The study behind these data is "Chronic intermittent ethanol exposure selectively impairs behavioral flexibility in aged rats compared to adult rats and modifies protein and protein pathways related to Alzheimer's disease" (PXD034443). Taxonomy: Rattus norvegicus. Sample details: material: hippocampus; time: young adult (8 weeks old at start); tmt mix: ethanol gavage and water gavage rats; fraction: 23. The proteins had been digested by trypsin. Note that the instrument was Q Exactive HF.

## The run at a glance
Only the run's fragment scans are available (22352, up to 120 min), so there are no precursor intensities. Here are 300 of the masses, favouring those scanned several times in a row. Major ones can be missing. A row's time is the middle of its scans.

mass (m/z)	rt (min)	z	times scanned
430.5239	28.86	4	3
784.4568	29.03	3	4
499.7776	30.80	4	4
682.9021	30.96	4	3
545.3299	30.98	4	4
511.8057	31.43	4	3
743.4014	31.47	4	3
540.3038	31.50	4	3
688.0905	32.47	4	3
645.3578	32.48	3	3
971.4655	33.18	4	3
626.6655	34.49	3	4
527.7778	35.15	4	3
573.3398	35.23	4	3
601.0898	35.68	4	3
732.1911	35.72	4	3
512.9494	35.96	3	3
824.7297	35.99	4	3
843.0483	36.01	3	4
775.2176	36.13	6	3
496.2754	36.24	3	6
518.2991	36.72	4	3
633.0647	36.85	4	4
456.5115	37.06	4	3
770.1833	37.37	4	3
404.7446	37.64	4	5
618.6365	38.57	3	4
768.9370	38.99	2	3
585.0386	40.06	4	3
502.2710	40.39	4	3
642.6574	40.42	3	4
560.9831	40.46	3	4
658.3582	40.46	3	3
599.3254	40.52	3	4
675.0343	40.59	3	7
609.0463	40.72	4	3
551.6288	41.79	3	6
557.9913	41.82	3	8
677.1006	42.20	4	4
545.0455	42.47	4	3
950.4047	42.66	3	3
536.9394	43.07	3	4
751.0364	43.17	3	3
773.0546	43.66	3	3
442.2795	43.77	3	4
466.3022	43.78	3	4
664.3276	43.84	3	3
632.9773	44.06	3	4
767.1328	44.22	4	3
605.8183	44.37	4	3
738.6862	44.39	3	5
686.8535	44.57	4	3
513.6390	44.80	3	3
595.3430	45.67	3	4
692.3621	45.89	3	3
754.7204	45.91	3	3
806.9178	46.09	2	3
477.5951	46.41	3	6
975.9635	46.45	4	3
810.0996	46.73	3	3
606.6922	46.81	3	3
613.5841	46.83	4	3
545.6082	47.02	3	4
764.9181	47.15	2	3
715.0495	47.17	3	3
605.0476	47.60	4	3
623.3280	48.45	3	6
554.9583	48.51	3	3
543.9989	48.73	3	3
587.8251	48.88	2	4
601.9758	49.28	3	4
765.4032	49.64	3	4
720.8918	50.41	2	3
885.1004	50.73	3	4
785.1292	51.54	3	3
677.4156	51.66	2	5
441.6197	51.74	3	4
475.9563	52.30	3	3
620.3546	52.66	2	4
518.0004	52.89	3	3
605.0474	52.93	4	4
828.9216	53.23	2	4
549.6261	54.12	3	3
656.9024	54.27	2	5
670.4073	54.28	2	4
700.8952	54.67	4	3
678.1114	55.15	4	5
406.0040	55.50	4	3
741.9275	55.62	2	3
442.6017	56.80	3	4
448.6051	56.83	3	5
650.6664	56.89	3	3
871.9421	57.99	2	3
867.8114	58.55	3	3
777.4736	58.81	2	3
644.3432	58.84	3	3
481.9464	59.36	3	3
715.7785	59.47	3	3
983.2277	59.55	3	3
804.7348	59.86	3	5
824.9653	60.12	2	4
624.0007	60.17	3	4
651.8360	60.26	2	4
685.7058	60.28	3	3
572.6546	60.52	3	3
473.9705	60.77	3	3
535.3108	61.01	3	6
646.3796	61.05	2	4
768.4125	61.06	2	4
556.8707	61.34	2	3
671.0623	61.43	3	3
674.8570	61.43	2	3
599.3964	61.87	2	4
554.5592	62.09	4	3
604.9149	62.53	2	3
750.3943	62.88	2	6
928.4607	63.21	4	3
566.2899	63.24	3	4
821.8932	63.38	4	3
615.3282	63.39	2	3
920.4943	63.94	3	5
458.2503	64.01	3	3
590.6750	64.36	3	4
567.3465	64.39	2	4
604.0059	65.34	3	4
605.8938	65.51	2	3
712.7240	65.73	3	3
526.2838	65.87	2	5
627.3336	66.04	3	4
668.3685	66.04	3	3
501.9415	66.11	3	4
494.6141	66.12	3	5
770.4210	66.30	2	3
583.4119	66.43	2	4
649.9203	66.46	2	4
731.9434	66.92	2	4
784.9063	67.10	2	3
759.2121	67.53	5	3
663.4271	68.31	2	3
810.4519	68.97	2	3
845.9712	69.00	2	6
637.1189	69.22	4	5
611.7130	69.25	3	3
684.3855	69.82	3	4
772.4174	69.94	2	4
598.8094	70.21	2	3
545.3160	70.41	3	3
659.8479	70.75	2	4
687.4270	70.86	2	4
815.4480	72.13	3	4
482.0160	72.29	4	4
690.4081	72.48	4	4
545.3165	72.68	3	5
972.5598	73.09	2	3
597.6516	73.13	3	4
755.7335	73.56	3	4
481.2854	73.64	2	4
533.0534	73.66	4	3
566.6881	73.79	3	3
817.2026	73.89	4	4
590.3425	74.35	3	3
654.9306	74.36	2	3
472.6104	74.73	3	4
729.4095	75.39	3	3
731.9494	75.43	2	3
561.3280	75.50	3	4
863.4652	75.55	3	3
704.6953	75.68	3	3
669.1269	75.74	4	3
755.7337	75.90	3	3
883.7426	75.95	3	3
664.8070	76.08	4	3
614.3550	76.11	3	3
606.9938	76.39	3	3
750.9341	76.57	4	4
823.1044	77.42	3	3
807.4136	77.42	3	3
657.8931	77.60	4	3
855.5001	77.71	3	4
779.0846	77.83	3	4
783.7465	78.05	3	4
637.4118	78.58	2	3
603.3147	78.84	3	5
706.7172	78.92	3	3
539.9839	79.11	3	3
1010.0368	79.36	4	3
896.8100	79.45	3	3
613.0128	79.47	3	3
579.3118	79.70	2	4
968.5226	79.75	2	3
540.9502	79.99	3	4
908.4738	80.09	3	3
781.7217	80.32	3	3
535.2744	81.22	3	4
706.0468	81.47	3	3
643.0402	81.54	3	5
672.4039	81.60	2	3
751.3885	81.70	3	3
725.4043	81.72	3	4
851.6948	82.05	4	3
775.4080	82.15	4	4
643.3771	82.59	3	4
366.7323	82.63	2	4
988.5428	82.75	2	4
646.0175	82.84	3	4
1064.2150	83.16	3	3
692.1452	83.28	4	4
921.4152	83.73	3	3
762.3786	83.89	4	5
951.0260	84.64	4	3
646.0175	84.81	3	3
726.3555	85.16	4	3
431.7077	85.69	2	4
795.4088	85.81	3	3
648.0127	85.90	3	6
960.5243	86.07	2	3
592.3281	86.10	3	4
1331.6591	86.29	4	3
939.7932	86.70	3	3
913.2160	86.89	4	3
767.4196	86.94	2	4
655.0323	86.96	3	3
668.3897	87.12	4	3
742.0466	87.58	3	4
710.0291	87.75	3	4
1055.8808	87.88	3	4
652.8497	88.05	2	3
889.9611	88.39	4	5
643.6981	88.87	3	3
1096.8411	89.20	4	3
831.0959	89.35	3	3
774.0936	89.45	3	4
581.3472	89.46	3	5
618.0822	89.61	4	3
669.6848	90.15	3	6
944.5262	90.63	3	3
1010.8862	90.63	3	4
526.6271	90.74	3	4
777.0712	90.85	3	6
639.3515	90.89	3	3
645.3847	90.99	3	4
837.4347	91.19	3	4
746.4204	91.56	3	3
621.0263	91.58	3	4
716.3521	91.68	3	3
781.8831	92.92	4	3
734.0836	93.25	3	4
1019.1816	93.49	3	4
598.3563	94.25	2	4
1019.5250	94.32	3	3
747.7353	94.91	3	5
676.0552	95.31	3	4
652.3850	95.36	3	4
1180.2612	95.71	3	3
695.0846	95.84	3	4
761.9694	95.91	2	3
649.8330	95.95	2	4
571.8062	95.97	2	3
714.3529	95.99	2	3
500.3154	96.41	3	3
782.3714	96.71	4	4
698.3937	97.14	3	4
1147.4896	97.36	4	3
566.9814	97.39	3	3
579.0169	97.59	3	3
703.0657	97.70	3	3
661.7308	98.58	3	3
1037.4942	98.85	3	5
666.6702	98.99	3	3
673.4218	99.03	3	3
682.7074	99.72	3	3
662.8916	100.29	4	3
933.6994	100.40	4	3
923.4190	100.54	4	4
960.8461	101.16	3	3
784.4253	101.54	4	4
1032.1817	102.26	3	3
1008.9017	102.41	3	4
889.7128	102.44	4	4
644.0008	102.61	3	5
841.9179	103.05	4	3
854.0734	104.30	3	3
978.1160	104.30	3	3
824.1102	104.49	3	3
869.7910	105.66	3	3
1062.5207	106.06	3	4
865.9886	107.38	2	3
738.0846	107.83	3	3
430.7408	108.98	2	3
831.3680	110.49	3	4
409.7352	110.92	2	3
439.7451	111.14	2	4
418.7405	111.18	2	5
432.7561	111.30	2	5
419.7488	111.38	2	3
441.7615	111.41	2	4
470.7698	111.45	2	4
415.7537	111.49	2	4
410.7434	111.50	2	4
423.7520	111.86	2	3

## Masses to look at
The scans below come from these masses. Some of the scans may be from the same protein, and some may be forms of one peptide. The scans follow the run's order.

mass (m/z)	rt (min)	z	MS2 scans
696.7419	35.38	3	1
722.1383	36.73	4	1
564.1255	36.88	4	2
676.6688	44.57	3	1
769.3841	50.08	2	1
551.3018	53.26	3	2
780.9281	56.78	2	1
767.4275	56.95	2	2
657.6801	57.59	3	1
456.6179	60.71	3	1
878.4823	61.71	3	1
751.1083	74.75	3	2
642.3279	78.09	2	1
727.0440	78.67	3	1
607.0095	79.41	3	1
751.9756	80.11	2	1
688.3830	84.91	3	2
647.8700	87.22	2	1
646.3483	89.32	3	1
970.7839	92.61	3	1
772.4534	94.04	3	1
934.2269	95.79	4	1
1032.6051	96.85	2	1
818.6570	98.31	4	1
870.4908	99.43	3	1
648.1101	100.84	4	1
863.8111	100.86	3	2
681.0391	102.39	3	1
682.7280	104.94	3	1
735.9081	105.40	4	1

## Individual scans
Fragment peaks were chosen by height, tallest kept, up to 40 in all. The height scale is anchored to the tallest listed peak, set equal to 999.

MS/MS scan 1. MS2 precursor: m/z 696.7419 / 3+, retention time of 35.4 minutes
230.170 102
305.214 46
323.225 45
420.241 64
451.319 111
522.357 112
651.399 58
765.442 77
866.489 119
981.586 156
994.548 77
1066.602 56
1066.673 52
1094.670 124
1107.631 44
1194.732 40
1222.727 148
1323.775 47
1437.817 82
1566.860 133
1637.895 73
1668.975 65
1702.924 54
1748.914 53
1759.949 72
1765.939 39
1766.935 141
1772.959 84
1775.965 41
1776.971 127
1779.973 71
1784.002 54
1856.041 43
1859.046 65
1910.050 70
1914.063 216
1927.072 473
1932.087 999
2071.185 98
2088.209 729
Best match: (+304.21)-DK(+304.21)EIQTNEAK(+304.21)
Estimated probability: 99%
From: Autophagy-related protein 16-1 (Atg16l1, A0A0G2K9U6)
Fragment ions: 305.21 (whole tag); 420.24 (b1); 451.32 (y1); 522.36 (y2); 651.40 (y3); 765.44 (y4); 866.49 (y5); 981.59 (b3); 994.55 (y6); 1066.67 (a4); 1094.67 (b4); 1107.63 (y7); 1194.73 (a5); 1222.73 (b5); 1323.78 (b6); 1437.82 (b7); 1566.86 (b8); 1637.90 (b9); 1668.98 (y9); 2088.21 (p)

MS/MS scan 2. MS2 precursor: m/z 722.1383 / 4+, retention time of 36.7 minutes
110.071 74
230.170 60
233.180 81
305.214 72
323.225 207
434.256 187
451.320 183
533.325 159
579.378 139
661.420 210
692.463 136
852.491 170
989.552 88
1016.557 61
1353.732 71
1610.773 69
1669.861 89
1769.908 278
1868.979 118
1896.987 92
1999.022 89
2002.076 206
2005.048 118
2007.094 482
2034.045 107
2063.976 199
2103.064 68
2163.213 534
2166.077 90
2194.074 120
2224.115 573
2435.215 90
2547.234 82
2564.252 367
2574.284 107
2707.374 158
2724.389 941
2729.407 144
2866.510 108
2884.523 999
Best match: (+304.21)-EVK(+304.21)PEEVTC(+57.02)SEHC(+57.02)LQK(+304.21)
Estimated probability: 90%
From: Mitochondrial import inner membrane translocase subunit Tim9 (Timm9, Q9WV97)
Fragment ions: 110.07 (imm. H); 305.21 (whole tag); 434.26 (b1); 451.32 (y1); 533.33 (b2); 579.38 (y2); 692.46 (y3); 852.49 (y4); 989.55 (y5); 1868.98 (a11); 1896.99 (b11); 2034.05 (b12); 2166.08 (a13); 2194.07 (b13); 2435.22 (b15)

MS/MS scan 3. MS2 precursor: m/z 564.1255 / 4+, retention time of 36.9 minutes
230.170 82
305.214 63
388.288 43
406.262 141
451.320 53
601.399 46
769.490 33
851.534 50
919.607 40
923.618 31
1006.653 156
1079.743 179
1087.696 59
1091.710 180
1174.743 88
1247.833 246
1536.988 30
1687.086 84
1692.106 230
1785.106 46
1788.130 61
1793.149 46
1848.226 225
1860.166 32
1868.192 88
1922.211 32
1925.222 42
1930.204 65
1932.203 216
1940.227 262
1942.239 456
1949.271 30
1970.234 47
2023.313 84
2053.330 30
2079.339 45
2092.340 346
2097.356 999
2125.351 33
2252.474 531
Best match: (+304.21)-TPAK(+304.21)PAPVK(+304.21)K(+304.21)
Estimated probability: 90%
From: Nucleolar and coiled-body phosphoprotein 1 (Nolc1, P41777)
Fragment ions: 305.21 (whole tag); 406.26 (b1); 451.32 (y1); 1006.65 (b4); 1079.74 (y4); 1174.74 (b6); 1247.83 (y6); 1848.23 (y9)

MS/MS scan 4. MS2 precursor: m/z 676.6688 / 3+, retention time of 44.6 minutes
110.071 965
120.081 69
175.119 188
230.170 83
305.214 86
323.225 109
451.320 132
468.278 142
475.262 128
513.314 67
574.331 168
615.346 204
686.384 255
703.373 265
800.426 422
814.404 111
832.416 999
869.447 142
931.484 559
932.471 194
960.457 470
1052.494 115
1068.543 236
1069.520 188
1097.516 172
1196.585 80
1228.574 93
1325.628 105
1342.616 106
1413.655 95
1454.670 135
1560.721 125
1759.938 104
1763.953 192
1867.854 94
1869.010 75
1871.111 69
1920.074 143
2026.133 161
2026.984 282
Best match: (+304.21)-YFANC(+57.02)HVEEVSAAAR
Estimated probability: 99%
From: Dehydrogenase/reductase 13 (Dhrs13, A0ABK0LED0)
Fragment ions: 110.07 (imm. H); 120.08 (imm. F); 175.12 (y1); 305.21 (whole tag); 468.28 (b1); 475.26 (y5); 574.33 (y6); 615.35 (b2); 686.38 (b3); 703.37 (y7); 800.43 (b4); 814.40 (y8-H2O); 832.42 (y8); 931.48 (y9); 960.46 (b5); 1068.54 (y10); 1069.52 (a6); 1097.52 (b6); 1196.59 (b7); 1228.57 (y11); 1325.63 (b8); 1342.62 (y12); 1413.66 (y13); 1454.67 (b9); 1560.72 (y14)

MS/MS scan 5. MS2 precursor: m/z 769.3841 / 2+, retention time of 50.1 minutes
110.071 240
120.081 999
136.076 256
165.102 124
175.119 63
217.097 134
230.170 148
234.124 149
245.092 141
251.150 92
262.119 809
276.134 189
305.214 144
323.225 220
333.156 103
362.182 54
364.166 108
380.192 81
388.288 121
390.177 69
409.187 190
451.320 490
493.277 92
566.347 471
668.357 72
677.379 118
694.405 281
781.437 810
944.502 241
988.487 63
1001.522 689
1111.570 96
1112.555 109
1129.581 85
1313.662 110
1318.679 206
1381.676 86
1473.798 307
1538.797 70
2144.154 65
Best match: FNFQGYSQDK(+304.21)
Estimated probability: 99%
From: E3 ubiquitin-protein ligase (Ubr1, D5MTG9)
Fragment ions: 120.08 (imm. F); 136.08 (imm. Y); 234.12 (a2); 245.09 (b2-NH3); 262.12 (b2); 276.13 (internal-FQ); 305.21 (whole tag); 333.16 (internal-FQG); 390.18 (internal-NFQ); 409.19 (b3); 451.32 (y1); 566.35 (y2); 677.38 (y3-NH3); 694.41 (y3); 781.44 (y4); 944.50 (y5); 1001.52 (y6); 1111.57 (y7-H2O); 1112.56 (y7-NH3); 1129.58 (y7)

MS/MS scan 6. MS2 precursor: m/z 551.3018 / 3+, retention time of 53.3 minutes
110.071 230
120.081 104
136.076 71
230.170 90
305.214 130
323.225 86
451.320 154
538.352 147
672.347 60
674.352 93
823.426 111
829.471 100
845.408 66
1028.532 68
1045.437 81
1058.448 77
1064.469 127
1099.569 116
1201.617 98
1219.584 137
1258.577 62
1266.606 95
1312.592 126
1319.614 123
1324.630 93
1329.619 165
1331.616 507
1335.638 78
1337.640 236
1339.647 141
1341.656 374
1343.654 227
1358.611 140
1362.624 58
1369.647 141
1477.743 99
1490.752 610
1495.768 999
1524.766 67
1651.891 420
Best match: unknown

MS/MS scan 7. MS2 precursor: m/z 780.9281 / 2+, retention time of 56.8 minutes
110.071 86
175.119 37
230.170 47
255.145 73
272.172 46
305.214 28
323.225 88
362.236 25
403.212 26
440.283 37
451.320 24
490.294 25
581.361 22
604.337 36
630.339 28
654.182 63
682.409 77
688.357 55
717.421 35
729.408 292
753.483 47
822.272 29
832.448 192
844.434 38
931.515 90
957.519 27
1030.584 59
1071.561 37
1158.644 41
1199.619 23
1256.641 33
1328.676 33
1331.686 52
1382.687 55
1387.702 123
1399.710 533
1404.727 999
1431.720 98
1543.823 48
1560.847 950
Best match: (+304.21)-GQNLDVVQMPR
Estimated probability: 99%
From: Plexin-B1 (Plxnb1, D3ZDX5)
Fragment ions: 175.12 (y1); 255.15 (y2-NH3); 272.17 (y2); 305.21 (whole tag); 362.24 (b1); 403.21 (y3); 490.29 (b2); 604.34 (b3); 630.34 (y5); 717.42 (b4); 729.41 (y6); 832.45 (b5); 844.43 (y7); 931.52 (b6); 957.52 (y8); 1030.58 (b7); 1071.56 (y9); 1158.64 (b8); 1199.62 (y10); 1560.85 (p)

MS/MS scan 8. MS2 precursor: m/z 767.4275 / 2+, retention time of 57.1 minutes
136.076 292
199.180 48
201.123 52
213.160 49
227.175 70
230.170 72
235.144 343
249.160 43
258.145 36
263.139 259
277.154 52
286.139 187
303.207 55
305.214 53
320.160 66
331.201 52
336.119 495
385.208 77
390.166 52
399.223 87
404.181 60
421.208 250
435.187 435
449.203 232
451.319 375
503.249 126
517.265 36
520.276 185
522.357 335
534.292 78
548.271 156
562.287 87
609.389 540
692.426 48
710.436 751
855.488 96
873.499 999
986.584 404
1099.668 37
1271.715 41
Best match: VYGDIIYTSAK(+304.21)
Estimated probability: 99%
From: Succinate-semialdehyde dehydrogenase, mitochondrial (Aldh5a1, P51650)
Fragment ions: 136.08 (imm. Y); 199.18 (internal-II-CO); 227.18 (internal-II); 235.14 (a2); 249.16 (internal-IY-CO); 263.14 (b2); 277.15 (internal-IY); 286.14 (internal-GDI); 305.21 (whole tag); 320.16 (b3); 336.12 (internal-YGD); 399.22 (internal-GDII); 435.19 (b4); 449.20 (internal-YGDI); 451.32 (y1); 520.28 (a5); 522.36 (y2); 548.27 (b5); 609.39 (y3); 692.43 (y4-H2O); 710.44 (y4); 855.49 (y5-H2O); 873.50 (y5); 986.58 (y6); 1099.67 (y7); 1271.72 (y9)

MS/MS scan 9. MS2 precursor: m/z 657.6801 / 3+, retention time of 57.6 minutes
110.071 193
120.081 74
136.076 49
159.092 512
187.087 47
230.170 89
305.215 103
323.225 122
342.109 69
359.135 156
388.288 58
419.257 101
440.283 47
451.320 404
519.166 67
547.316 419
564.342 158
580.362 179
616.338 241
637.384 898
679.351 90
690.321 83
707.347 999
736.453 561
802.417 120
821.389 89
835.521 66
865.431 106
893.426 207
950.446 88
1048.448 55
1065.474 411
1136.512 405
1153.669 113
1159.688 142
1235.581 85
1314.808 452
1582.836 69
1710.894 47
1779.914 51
Best match: (+304.21)-NQC(+57.02)WGDAVVGEK(+304.21)
Estimated probability: 99%
From: Protein transport protein sec16 (Sec16a, A0A8I5ZTA3)
Fragment ions: 159.09 (imm. W); 305.22 (whole tag); 359.14 (internal-WGD); 419.26 (b1); 451.32 (y1); 519.17 (internal-C(+57.02)WGD); 547.32 (b2); 580.36 (y2); 637.38 (y3); 679.35 (a3); 690.32 (b3-NH3); 707.35 (b3); 736.45 (y4); 835.52 (y5); 865.43 (a4); 893.43 (b4); 950.45 (b5); 1048.45 (b6-NH3); 1065.47 (b6); 1136.51 (b7); 1235.58 (b8)

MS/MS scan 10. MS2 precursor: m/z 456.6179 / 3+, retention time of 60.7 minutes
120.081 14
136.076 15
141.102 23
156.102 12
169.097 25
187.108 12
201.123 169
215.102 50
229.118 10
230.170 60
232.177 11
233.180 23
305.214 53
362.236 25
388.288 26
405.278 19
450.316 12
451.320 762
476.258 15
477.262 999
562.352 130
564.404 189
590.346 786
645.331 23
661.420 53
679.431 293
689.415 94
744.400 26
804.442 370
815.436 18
Best match: (+304.21)-GDIVDIK(+304.21)
Estimated probability: 99%
From: Large ribosomal subunit protein eL21 (Rpl21, P20280)
Fragment ions: 187.11 (internal-VD-CO); 201.12 (internal-DI-CO); 215.10 (internal-VD); 229.12 (internal-DI); 305.21 (whole tag); 362.24 (b1); 451.32 (y1); 477.26 (b2); 562.35 (a3); 564.40 (y2); 590.35 (b3); 661.42 (y3-H2O); 679.43 (y3); 689.42 (b4); 804.44 (b5)

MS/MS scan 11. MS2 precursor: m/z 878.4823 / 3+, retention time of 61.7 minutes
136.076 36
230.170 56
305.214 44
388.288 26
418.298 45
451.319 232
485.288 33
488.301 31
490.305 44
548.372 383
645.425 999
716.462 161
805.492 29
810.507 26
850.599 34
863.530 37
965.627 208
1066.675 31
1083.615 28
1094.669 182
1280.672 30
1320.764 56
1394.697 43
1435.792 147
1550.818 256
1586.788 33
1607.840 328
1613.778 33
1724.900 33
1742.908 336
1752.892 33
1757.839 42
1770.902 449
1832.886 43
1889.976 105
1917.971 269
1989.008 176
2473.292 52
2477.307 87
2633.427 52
Best match: (+304.21)-IK(+304.21)DEPEDDGYFAPPK(+304.21)
Estimated probability: 99%
From: DNA topoisomerase 1 (Top1, Q9WUL0)
Fragment ions: 136.08 (imm. Y); 305.21 (whole tag); 418.30 (b1); 451.32 (y1); 548.37 (y2); 645.43 (y3); 716.46 (y4); 850.60 (b2); 863.53 (y5); 965.63 (b3); 1066.68 (a4); 1083.62 (y7); 1094.67 (b4); 1320.76 (b6); 1435.79 (b7); 1550.82 (b8); 1607.84 (b9); 1742.91 (a10); 1752.89 (b10-H2O); 1770.90 (b10); 1889.98 (a11); 1917.97 (b11); 1989.01 (b12); 2633.43 (p)

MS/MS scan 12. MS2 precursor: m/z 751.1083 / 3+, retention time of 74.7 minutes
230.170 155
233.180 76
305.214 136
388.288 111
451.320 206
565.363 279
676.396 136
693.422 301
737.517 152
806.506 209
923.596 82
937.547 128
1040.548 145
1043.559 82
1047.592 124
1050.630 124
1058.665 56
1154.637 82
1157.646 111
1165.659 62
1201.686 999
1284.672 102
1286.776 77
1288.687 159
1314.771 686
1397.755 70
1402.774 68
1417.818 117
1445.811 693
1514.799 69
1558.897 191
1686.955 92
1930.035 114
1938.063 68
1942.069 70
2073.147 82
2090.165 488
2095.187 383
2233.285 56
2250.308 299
Best match: (+304.21)-K(+304.21)WYDLMIQNK(+304.21)
Estimated probability: 99%
From: Succinate-semialdehyde dehydrogenase, mitochondrial (Aldh5a1, P51650)
Fragment ions: 305.21 (whole tag); 451.32 (y1); 565.36 (y2); 676.40 (y3-NH3); 693.42 (y3); 737.52 (b1); 806.51 (y4); 923.60 (b2); 937.55 (y5); 1050.63 (y6); 1058.67 (a3); 1165.66 (y7); 1201.69 (b4); 1286.78 (a5); 1314.77 (b5); 1417.82 (a6); 1445.81 (b6); 1514.80 (y9); 1558.90 (b7); 1686.96 (b8)

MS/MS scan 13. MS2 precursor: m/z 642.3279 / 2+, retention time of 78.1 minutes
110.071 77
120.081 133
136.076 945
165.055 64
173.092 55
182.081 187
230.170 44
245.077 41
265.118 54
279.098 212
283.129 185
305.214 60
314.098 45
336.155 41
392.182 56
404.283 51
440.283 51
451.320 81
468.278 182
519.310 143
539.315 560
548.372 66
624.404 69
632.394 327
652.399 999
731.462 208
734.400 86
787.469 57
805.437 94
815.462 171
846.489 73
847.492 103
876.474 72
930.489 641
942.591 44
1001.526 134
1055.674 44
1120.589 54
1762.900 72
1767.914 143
Best match: (+304.21)-YALYDATY
Estimated probability: 99%
From: Cofilin-1 (Cfl1, P45592)
Fragment ions: 136.08 (imm. Y); 173.09 (internal-AT); 182.08 (y1); 265.12 (y2-H2O); 279.10 (internal-YD); 283.13 (y2); 305.21 (whole tag); 336.16 (y3-H2O); 392.18 (internal-LYD); 440.28 (a1); 468.28 (b1); 539.32 (b2); 624.40 (a3); 652.40 (b3); 787.47 (a4); 815.46 (b4); 930.49 (b5); 1001.53 (b6)

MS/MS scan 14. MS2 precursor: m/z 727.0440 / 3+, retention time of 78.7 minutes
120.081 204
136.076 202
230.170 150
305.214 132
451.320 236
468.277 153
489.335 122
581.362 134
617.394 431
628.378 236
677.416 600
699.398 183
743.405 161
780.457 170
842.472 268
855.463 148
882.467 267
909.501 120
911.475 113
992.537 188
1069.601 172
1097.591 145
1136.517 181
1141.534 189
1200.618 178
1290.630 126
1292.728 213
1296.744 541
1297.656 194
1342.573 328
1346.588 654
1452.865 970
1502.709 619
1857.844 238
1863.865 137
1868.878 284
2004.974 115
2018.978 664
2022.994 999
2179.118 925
Best match: (+304.21)-YLWDASVEPDPEK(+304.21) with a sodium ion in place of a proton (+21.982 Da); the site is not settled
Estimated probability: 90%
From: NADH dehydrogenase [ubiquinone] 1 beta subcomplex subunit 7 (Ndufb7, D3ZLT1)
Fragment ions: 136.08 (imm. Y); 305.21 (whole tag); 451.32 (y1); 468.28 (b1); 581.36 (b2); 677.42 (y3); 882.47 (b4); 1290.63 (b8); 1297.66 (y9); 1502.71 (b10); 2179.12 (p)

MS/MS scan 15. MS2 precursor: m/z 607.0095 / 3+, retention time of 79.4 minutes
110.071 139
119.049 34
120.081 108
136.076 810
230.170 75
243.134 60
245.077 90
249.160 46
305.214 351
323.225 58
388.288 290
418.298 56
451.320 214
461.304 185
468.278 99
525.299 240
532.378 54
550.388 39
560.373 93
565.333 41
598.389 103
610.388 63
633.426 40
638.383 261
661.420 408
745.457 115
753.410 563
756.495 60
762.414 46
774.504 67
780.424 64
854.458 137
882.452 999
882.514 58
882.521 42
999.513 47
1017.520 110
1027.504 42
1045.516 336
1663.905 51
Best match: (+304.21)-YGIDEYLE(-18.01)VK(+304.21)
Estimated probability: 85%
From: Succinate-semialdehyde dehydrogenase, mitochondrial (Aldh5a1, P51650)
Fragment ions: 136.08 (imm. Y); 245.08 (internal-DE); 305.21 (whole tag); 451.32 (y1); 468.28 (b1); 525.30 (b2); 532.38 (y2-H2O); 550.39 (y2); 610.39 (a3); 638.38 (b3); 661.42 (y3); 753.41 (b4); 756.50 (y4-H2O); 774.50 (y4); 854.46 (a5); 882.45 (b5); 1017.52 (a6); 1027.50 (b6-H2O); 1045.52 (b6)

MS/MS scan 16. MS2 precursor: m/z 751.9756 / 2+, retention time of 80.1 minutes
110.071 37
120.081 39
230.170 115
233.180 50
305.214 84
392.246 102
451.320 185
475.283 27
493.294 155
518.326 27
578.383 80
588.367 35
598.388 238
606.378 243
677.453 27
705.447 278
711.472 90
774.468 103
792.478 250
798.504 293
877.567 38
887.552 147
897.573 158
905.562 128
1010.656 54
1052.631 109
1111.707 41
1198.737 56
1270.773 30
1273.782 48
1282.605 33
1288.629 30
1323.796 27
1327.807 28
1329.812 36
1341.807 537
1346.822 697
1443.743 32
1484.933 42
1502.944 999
Best match: (+304.21)-STIVSIFK(+304.21)
Estimated probability: 99%
From: Protein disulfide-isomerase TMX3 (Tmx3, M0R402)
Fragment ions: 120.08 (imm. F); 305.21 (whole tag); 392.25 (b1); 451.32 (y1); 475.28 (b2-H2O); 493.29 (b2); 578.38 (a3); 588.37 (b3-H2O); 598.39 (y2); 606.38 (b3); 677.45 (a4); 705.45 (b4); 711.47 (y3); 774.47 (b5-H2O); 792.48 (b5); 798.50 (y4); 877.57 (a6); 887.55 (b6-H2O); 897.57 (y5); 905.56 (b6); 1010.66 (y6); 1052.63 (b7); 1111.71 (y7); 1502.94 (p)

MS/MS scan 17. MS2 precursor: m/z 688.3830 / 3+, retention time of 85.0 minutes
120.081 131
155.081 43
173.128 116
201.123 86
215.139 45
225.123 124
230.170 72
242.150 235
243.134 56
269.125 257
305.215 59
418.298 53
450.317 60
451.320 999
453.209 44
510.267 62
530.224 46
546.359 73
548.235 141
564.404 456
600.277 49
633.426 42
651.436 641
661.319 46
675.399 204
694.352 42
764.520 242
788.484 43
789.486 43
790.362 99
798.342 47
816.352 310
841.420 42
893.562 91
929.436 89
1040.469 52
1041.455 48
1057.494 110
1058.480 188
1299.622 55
Best match: IQPGNPSFTDLELSLK(+304.21)
Estimated probability: 99%
From: AP complex subunit beta (Ap1b1, A0A0G2K2V2)
Fragment ions: 120.08 (imm. F); 155.08 (internal-PG); 173.13 (internal-LS-CO); 201.12 (internal-LS); 215.14 (internal-LE-CO); 225.12 (b2-NH3); 242.15 (b2); 243.13 (internal-LE); 269.13 (internal-PGN); 305.22 (whole tag); 451.32 (y1); 453.21 (internal-PGNPS); 510.27 (b5); 548.24 (internal-PSFTD); 564.40 (y2); 600.28 (internal-PGNPSF); 633.43 (y3-H2O); 651.44 (y3); 661.32 (internal-PSFTDL); 694.35 (b7); 764.52 (y4); 841.42 (b8); 893.56 (y5); 1040.47 (b10-NH3); 1057.49 (b10); 1299.62 (b12)

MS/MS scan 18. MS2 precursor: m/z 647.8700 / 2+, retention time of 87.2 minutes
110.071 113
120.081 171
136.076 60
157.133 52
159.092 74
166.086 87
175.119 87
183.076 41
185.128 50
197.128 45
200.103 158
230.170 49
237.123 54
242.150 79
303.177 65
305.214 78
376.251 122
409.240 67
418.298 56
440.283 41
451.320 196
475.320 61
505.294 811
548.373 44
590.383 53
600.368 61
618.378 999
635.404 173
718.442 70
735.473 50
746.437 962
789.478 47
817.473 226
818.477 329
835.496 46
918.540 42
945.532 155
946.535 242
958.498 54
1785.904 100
Best match: (+304.21)-AELQAQIAF
Estimated probability: 99%
From: Striatin (Strn, P70483)
Fragment ions: 120.08 (imm. F); 157.13 (internal-IA-CO); 166.09 (y1); 185.13 (internal-IA); 200.10 (internal-QA); 237.12 (y2); 242.15 (internal-LQ); 305.21 (whole tag); 376.25 (b1); 505.29 (b2); 590.38 (a3); 600.37 (b3-H2O); 618.38 (b3); 718.44 (a4); 746.44 (b4); 789.48 (a5); 817.47 (b5); 945.53 (b6)

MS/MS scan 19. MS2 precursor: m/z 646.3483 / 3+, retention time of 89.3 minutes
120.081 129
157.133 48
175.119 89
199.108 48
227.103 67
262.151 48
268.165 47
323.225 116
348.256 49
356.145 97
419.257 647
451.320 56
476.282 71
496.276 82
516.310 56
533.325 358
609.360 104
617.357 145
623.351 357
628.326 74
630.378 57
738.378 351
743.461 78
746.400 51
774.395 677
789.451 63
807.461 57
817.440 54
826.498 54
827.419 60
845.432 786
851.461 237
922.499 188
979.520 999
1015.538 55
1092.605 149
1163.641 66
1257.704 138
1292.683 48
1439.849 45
Best match: (+304.21)-NPEEAIGALDFTLSR
Estimated probability: 99%
From: Protein transport protein sec16 (Sec16a, A0A8I5ZTA3)
Fragment ions: 120.08 (imm. F); 175.12 (y1); 199.11 (internal-PE-CO); 227.10 (internal-PE); 262.15 (y2); 356.15 (internal-PEE); 419.26 (b1); 476.28 (y4); 516.31 (b2); 617.36 (a3); 623.35 (y5); 628.33 (b3-NH3); 738.38 (y6); 746.40 (a4); 774.40 (b4); 817.44 (a5); 827.42 (b5-H2O); 845.43 (b5); 851.46 (y7); 922.50 (y8); 979.52 (y9); 1015.54 (b7); 1092.61 (y10); 1163.64 (y11); 1292.68 (y12)

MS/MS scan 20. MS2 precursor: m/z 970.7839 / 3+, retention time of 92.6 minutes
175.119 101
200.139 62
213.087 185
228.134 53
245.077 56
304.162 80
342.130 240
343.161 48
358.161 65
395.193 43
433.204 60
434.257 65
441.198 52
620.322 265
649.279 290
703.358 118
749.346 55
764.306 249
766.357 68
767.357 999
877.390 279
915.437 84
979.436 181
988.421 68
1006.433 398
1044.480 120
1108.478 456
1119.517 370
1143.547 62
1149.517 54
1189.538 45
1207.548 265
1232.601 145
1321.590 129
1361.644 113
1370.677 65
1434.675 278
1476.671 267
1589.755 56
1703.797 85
Best match: (+304.21)-EADM(+15.99)PDEVNIDELLELDSEEER
Estimated probability: 99%
From: Protein phosphatase 1 regulatory subunit 14A (Ppp1r14a, Q99MC0)
Fragment ions: 175.12 (y1); 200.14 (internal-NI-CO); 213.09 (internal-PD); 228.13 (internal-NI); 245.08 (internal-DE); 304.16 (y2); 342.13 (internal-PDE); 343.16 (internal-EVN); 358.16 (internal-IDE); 433.20 (y3); 434.26 (b1); 441.20 (internal-PDEV); 620.32 (b3); 649.28 (y5); 703.36 (b4-CH4SO); 749.35 (b4-H2O); 764.31 (y6); 767.36 (b4); 877.39 (y7); 915.44 (b6-CH4SO); 979.44 (b6); 988.42 (y8-H2O); 1006.43 (y8); 1044.48 (b7-CH4SO); 1108.48 (b7); 1119.52 (y9); 1143.55 (b8-CH4SO); 1189.54 (b8-H2O); 1207.55 (b8); 1232.60 (y10); 1321.59 (b9); 1361.64 (y11); 1370.68 (b10-CH4SO); 1434.68 (b10); 1476.67 (y12); 1589.76 (y13); 1703.80 (y14)

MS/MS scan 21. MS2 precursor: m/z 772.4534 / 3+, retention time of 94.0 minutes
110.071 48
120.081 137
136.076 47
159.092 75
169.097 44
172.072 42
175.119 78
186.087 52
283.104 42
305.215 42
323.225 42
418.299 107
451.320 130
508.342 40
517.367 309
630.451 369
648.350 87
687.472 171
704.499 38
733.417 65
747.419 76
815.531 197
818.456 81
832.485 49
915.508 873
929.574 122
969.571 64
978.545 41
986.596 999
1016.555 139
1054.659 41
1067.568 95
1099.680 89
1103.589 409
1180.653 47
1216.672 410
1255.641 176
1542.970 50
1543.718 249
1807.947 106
Best match: (+304.21)-LVIGQNGILSTPAVSC(+57.02)IIR
Estimated probability: 99%
From: Phosphoglucomutase-1 (Pgm1, P38652)
Fragment ions: 169.10 (internal-PA); 172.07 (internal-NG); 175.12 (y1); 186.09 (internal-GQ); 305.22 (whole tag); 418.30 (b1); 517.37 (b2); 630.45 (b3); 648.35 (y5); 687.47 (b4); 747.42 (y6); 815.53 (b5); 818.46 (y7); 915.51 (y8); 929.57 (b6); 969.57 (b7-NH3); 986.60 (b7); 1016.56 (y9); 1099.68 (b8); 1103.59 (y10); 1216.67 (y11)

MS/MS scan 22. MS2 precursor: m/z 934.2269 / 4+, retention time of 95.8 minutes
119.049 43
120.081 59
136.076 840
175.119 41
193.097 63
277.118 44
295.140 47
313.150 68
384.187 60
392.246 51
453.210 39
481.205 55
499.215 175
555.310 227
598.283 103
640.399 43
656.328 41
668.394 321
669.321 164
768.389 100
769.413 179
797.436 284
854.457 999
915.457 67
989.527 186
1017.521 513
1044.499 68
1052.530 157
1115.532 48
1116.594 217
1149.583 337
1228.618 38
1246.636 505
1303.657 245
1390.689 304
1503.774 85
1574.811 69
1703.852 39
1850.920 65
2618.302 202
Best match: (+304.21)-SYIEGYVPSQADVAVFEAISGPPPADLC(+57.02)HALR
Estimated probability: 99%
From: Elongation factor 1-beta (Eef1b2, A6IPG1)
Fragment ions: 120.08 (imm. F); 136.08 (imm. Y); 175.12 (y1); 277.12 (internal-FE); 295.14 (internal-PSQ-H2O); 313.15 (internal-PSQ); 384.19 (internal-PSQA); 392.25 (b1); 499.22 (internal-PSQAD); 555.31 (b2); 598.28 (internal-PSQADV); 640.40 (a3); 656.33 (y5); 668.39 (b3); 769.41 (y6); 797.44 (b4); 854.46 (b5); 989.53 (a6); 1017.52 (b6); 1052.53 (y9); 1116.59 (b7); 1149.58 (y10); 1228.62 (y11-H2O); 1246.64 (y11); 1303.66 (y12); 1390.69 (y13); 1503.77 (y14); 1574.81 (y15); 1703.85 (y16); 1850.92 (y17); 2618.30 (y25)

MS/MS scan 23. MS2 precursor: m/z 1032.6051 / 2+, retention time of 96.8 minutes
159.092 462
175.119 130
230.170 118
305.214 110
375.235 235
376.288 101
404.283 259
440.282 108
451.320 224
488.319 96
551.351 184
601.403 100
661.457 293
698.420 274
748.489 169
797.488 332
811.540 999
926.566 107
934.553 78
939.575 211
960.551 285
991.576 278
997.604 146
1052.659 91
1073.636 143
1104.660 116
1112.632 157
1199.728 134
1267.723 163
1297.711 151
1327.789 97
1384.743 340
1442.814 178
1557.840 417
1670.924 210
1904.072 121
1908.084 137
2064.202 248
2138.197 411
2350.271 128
Best match: (+304.21)-VFFVYIGGESPLK(+304.21)
Estimated probability: 99%
From: Protein disulfide-isomerase TMX3 (Tmx3, M0R402)
Fragment ions: 305.21 (whole tag); 376.29 (a1); 404.28 (b1); 451.32 (y1); 551.35 (b2); 661.46 (y3); 698.42 (b3); 748.49 (y4); 797.49 (b4); 934.55 (y6); 960.55 (b5); 991.58 (y7); 1073.64 (b6); 1104.66 (y8); 1267.72 (y9); 2064.20 (p)

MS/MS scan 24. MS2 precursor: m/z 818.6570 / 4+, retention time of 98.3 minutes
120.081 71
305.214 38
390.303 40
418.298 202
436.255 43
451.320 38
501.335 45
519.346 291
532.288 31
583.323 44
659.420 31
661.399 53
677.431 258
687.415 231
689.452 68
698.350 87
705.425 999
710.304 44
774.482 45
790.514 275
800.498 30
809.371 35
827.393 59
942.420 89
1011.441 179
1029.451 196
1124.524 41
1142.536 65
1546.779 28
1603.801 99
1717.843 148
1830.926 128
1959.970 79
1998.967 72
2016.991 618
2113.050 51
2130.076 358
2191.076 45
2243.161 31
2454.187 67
Best match: (+304.21)-MFDEDSILGELNGPLREEIVNFNC(+57.02)R
Estimated probability: 99%
From: Potassium/sodium hyperpolarization-activated cyclic nucleotide-gated channel 2 (Hcn2, Q9JKA9)
Fragment ions: 120.08 (imm. F); 305.21 (whole tag); 436.26 (b1); 583.32 (b2); 698.35 (b3); 710.30 (y5); 809.37 (y6); 827.39 (b4); 942.42 (b5); 1011.44 (b6-H2O); 1029.45 (b6); 1124.52 (b7-H2O); 1142.54 (b7); 1546.78 (y12); 1603.80 (y13); 1717.84 (y14); 1830.93 (y15); 1959.97 (y16); 1998.97 (y17-H2O); 2016.99 (y17); 2113.05 (y18-NH3); 2130.08 (y18); 2243.16 (y19)

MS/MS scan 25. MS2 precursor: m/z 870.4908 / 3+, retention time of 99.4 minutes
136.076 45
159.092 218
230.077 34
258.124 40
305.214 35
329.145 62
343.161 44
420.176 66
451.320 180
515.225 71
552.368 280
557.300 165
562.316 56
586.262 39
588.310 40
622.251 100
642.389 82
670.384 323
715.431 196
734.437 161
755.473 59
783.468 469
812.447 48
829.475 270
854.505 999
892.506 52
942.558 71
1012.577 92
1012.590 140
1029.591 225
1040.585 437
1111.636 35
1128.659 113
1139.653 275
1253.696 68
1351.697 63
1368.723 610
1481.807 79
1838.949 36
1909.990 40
Best match: (+304.21)-HDIIAWVNDIVSLNYTK(+304.21)
Estimated probability: 99%
From: Microtubule-associated protein RP/EB family member 2 (Mapre2, Q3B8Q0)
Fragment ions: 136.08 (imm. Y); 159.09 (imm. W); 230.08 (internal-ND); 258.12 (internal-AW); 305.21 (whole tag); 329.15 (internal-VND); 343.16 (internal-NDI); 451.32 (y1); 515.23 (internal-WVND); 552.37 (y2); 557.30 (b2); 642.39 (a3); 670.38 (b3); 715.43 (y3); 755.47 (a4); 783.47 (b4); 812.45 (y4-NH3); 829.48 (y4); 854.51 (b5); 942.56 (y5); 1012.59 (a6); 1029.59 (y6); 1040.59 (b6); 1111.64 (y7-NH3); 1128.66 (y7); 1139.65 (b7); 1253.70 (b8); 1351.70 (b9-NH3); 1368.72 (b9); 1481.81 (b10)

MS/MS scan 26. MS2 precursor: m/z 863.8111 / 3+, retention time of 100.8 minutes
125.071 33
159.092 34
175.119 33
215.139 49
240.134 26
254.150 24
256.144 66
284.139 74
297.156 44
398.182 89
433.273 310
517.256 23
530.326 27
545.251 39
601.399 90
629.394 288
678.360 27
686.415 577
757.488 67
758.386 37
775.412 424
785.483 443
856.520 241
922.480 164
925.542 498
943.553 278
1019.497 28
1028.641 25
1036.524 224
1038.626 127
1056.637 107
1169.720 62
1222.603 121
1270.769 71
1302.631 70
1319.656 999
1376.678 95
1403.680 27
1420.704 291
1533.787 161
Best match: (+304.21)-QPVGVASIITPWNFPSAMITR
Estimated probability: 99%
From: Succinate-semialdehyde dehydrogenase, mitochondrial (Aldh5a1, P51650)
Fragment ions: 159.09 (imm. W); 175.12 (y1); 215.14 (internal-IT); 254.15 (internal-PVG); 256.14 (internal-PW-CO); 284.14 (internal-PW); 398.18 (internal-PWN); 433.27 (b1); 530.33 (b2); 545.25 (internal-PWNF); 601.40 (a3); 629.39 (b3); 678.36 (y6); 686.42 (b4); 757.49 (a5); 758.39 (y7-NH3); 775.41 (y7); 785.48 (b5); 856.52 (b6); 922.48 (y8); 925.54 (b7-H2O); 943.55 (b7); 1019.50 (y9-NH3); 1028.64 (a8); 1036.52 (y9); 1038.63 (b8-H2O); 1056.64 (b8); 1169.72 (b9); 1222.60 (y10); 1270.77 (b10); 1302.63 (y11-NH3); 1319.66 (y11); 1403.68 (y12-NH3); 1420.70 (y12); 1533.79 (y13)

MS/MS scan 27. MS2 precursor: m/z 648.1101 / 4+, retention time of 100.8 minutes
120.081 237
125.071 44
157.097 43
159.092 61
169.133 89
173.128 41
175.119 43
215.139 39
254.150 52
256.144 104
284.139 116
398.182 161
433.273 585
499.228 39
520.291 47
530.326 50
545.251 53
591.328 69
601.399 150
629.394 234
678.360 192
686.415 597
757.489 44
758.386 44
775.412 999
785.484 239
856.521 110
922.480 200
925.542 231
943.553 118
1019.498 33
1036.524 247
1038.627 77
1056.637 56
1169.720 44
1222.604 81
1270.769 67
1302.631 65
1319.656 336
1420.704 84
Same neutral mass as scan 26, at another charge and at about the same time. Shared peaks include scan 26's y1, y6, y7, y8, y9, y10, y11 and y12.
Best match: (+304.21)-QPVGVASIITPWNFPSAMITR
Estimated probability: 99%
From: Succinate-semialdehyde dehydrogenase, mitochondrial (Aldh5a1, P51650)
Fragment ions: 120.08 (imm. F); 157.10 (internal-VG); 159.09 (imm. W); 175.12 (y1); 215.14 (internal-IT); 254.15 (internal-PVG); 256.14 (internal-PW-CO); 284.14 (internal-PW); 398.18 (internal-PWN); 433.27 (b1); 499.23 (internal-TPWN); 520.29 (y4); 530.33 (b2); 545.25 (internal-PWNF); 591.33 (y5); 601.40 (a3); 629.39 (b3); 678.36 (y6); 686.42 (b4); 757.49 (a5); 758.39 (y7-NH3); 775.41 (y7); 785.48 (b5); 856.52 (b6); 922.48 (y8); 925.54 (b7-H2O); 943.55 (b7); 1019.50 (y9-NH3); 1036.52 (y9); 1038.63 (b8-H2O); 1056.64 (b8); 1169.72 (b9); 1222.60 (y10); 1270.77 (b10); 1302.63 (y11-NH3); 1319.66 (y11); 1420.70 (y12)

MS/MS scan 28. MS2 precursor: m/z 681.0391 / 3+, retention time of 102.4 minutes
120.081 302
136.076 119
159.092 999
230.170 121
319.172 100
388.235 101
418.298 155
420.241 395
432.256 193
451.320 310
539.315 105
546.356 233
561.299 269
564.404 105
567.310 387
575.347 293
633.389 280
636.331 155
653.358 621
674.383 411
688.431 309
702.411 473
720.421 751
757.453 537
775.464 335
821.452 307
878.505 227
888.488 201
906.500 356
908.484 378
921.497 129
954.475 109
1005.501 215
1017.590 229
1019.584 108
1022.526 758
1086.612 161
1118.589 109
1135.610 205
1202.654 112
Best match: (+304.21)-LGASSWLNSFLELSGR
Estimated probability: 99%
From: Hormone-sensitive lipase (Lipe, P15304)
Fragment ions: 120.08 (imm. F); 159.09 (imm. W); 319.17 (y3); 418.30 (b1); 432.26 (y4); 546.36 (b3); 561.30 (y5); 633.39 (b4); 674.38 (y6); 702.41 (b5-H2O); 720.42 (b5); 821.45 (y7); 878.51 (a6); 888.49 (b6-H2O); 906.50 (b6); 908.48 (y8); 1005.50 (y9-NH3); 1019.58 (b7); 1022.53 (y9); 1118.59 (y10-NH3); 1135.61 (y10); 1202.65 (b9-H2O)

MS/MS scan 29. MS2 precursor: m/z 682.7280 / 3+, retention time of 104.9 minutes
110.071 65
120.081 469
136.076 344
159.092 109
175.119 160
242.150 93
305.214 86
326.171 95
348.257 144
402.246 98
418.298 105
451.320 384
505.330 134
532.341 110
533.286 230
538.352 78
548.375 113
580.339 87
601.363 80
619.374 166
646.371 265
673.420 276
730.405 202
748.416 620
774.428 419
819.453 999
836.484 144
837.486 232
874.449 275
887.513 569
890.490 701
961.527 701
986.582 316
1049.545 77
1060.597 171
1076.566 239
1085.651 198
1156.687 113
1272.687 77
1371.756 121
Best match: (+304.21)-LNSEAAAVVLQLMNIR
Estimated probability: 99%
From: Insulin receptor substrate 1 (Irs1, P35570)
Fragment ions: 175.12 (y1); 242.15 (internal-LQ); 305.21 (whole tag); 402.25 (y3); 418.30 (b1); 532.34 (b2); 533.29 (y4); 601.36 (b3-H2O); 619.37 (b3); 646.37 (y5); 730.41 (b4-H2O); 748.42 (b4); 774.43 (y6); 819.45 (b5); 887.51 (y7); 890.49 (b6); 961.53 (b7); 986.58 (y8); 1060.60 (b8); 1085.65 (y9); 1156.69 (y10)

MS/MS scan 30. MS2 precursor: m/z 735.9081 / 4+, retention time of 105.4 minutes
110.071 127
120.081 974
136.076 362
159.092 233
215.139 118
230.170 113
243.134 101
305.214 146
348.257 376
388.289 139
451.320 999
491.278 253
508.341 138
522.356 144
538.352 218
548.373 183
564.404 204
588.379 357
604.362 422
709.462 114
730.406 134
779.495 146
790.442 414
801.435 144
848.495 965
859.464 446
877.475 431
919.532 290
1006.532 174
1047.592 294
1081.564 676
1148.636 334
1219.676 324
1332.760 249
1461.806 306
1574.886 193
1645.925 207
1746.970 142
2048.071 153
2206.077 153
Best match: (+304.21)-ADIWSFGITAIELATGAAPYHK(+304.21)
Estimated probability: 99%
From: Serine/threonine-protein kinase OSR1 (Oxsr1, A0A8I5ZNK2)
Fragment ions: 110.07 (imm. H); 120.08 (imm. F); 136.08 (imm. Y); 159.09 (imm. W); 215.14 (internal-IT); 243.13 (internal-IE); 305.21 (whole tag); 348.26 (a1); 451.32 (y1); 491.28 (b2); 588.38 (y2); 604.36 (b3); 790.44 (b4); 848.50 (y4); 859.46 (b5-H2O); 877.48 (b5); 919.53 (y5); 1006.53 (b6-H2O); 1047.59 (y7); 1081.56 (b7); 1148.64 (y8); 1219.68 (y9); 1332.76 (y10); 1461.81 (y11); 1574.89 (y12); 1645.93 (y13); 1746.97 (y14)

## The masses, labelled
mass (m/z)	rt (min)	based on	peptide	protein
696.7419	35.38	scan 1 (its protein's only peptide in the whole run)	(+304.21)-DK(+304.21)EIQTNEAK(+304.21)	Atg16l1 (rests on one peptide)
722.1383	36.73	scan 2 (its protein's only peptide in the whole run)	(+304.21)-EVK(+304.21)PEEVTC(+57.02)SEHC(+57.02)LQK(+304.21)	Timm9 (rests on one peptide)
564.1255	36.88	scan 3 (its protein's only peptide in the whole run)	(+304.21)-TPAK(+304.21)PAPVK(+304.21)K(+304.21)	Nolc1 (rests on one peptide)
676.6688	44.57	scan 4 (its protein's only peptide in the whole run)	(+304.21)-YFANC(+57.02)HVEEVSAAAR	Dhrs13 (rests on one peptide)
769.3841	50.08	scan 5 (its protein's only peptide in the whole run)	FNFQGYSQDK(+304.21)	Ubr1 (rests on one peptide)
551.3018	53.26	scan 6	unassigned	-
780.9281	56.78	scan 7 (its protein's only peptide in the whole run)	(+304.21)-GQNLDVVQMPR	Plxnb1 (rests on one peptide)
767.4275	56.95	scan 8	VYGDIIYTSAK(+304.21)	Aldh5a1
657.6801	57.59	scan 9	(+304.21)-NQC(+57.02)WGDAVVGEK(+304.21)	Sec16a
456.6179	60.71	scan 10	(+304.21)-GDIVDIK(+304.21)	Rpl21
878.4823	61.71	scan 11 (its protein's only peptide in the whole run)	(+304.21)-IK(+304.21)DEPEDDGYFAPPK(+304.21)	Top1 (rests on one peptide)
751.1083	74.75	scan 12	(+304.21)-K(+304.21)WYDLMIQNK(+304.21)	Aldh5a1
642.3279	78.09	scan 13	(+304.21)-YALYDATY	Cfl1
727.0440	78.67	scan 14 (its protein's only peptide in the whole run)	(+304.21)-YLWDASVEPDPEK(+304.21) with a sodium ion in place of a proton (+21.982 Da) (unlocalised)	Ndufb7 (rests on one peptide)
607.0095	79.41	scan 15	(+304.21)-YGIDEYLE(-18.01)VK(+304.21)	Aldh5a1
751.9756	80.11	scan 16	(+304.21)-STIVSIFK(+304.21)	Tmx3
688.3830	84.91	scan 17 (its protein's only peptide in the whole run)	IQPGNPSFTDLELSLK(+304.21)	Ap1b1 (rests on one peptide)
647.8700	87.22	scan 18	(+304.21)-AELQAQIAF	Strn
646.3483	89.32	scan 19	(+304.21)-NPEEAIGALDFTLSR	Sec16a
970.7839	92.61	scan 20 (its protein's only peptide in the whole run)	(+304.21)-EADM(+15.99)PDEVNIDELLELDSEEER	Ppp1r14a (rests on one peptide)
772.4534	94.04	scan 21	(+304.21)-LVIGQNGILSTPAVSC(+57.02)IIR	Pgm1
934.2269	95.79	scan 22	(+304.21)-SYIEGYVPSQADVAVFEAISGPPPADLC(+57.02)HALR	Eef1b2
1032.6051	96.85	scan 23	(+304.21)-VFFVYIGGESPLK(+304.21)	Tmx3
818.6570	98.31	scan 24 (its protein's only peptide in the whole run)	(+304.21)-MFDEDSILGELNGPLREEIVNFNC(+57.02)R	Hcn2 (rests on one peptide)
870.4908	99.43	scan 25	(+304.21)-HDIIAWVNDIVSLNYTK(+304.21)	Mapre2
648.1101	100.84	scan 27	(+304.21)-QPVGVASIITPWNFPSAMITR	Aldh5a1
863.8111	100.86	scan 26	(+304.21)-QPVGVASIITPWNFPSAMITR	Aldh5a1
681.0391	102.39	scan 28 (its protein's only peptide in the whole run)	(+304.21)-LGASSWLNSFLELSGR	Lipe (rests on one peptide)
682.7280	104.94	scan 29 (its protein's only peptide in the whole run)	(+304.21)-LNSEAAAVVLQLMNIR	Irs1 (rests on one peptide)
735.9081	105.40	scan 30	(+304.21)-ADIWSFGITAIELATGAAPYHK(+304.21)	Oxsr1

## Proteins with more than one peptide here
- Scans 8, 12, 15, 26 and 27: 4 peptides of Succinate-semialdehyde dehydrogenase, mitochondrial (Aldh5a1, P51650). These scans cover residues 114-123, 162-172, 181-201 and 507-516 of its 523 residues.
- Scans 9 and 19: 2 peptides of Protein transport protein sec16 (Sec16a, A0A8I5ZTA3). These scans cover residues 870-881 and 993-1007 of its 2366 residues.
- Scans 16 and 23: 2 peptides of Protein disulfide-isomerase TMX3 (Tmx3, M0R402). These scans cover residues 169-181 and 382-389 of its 470 residues.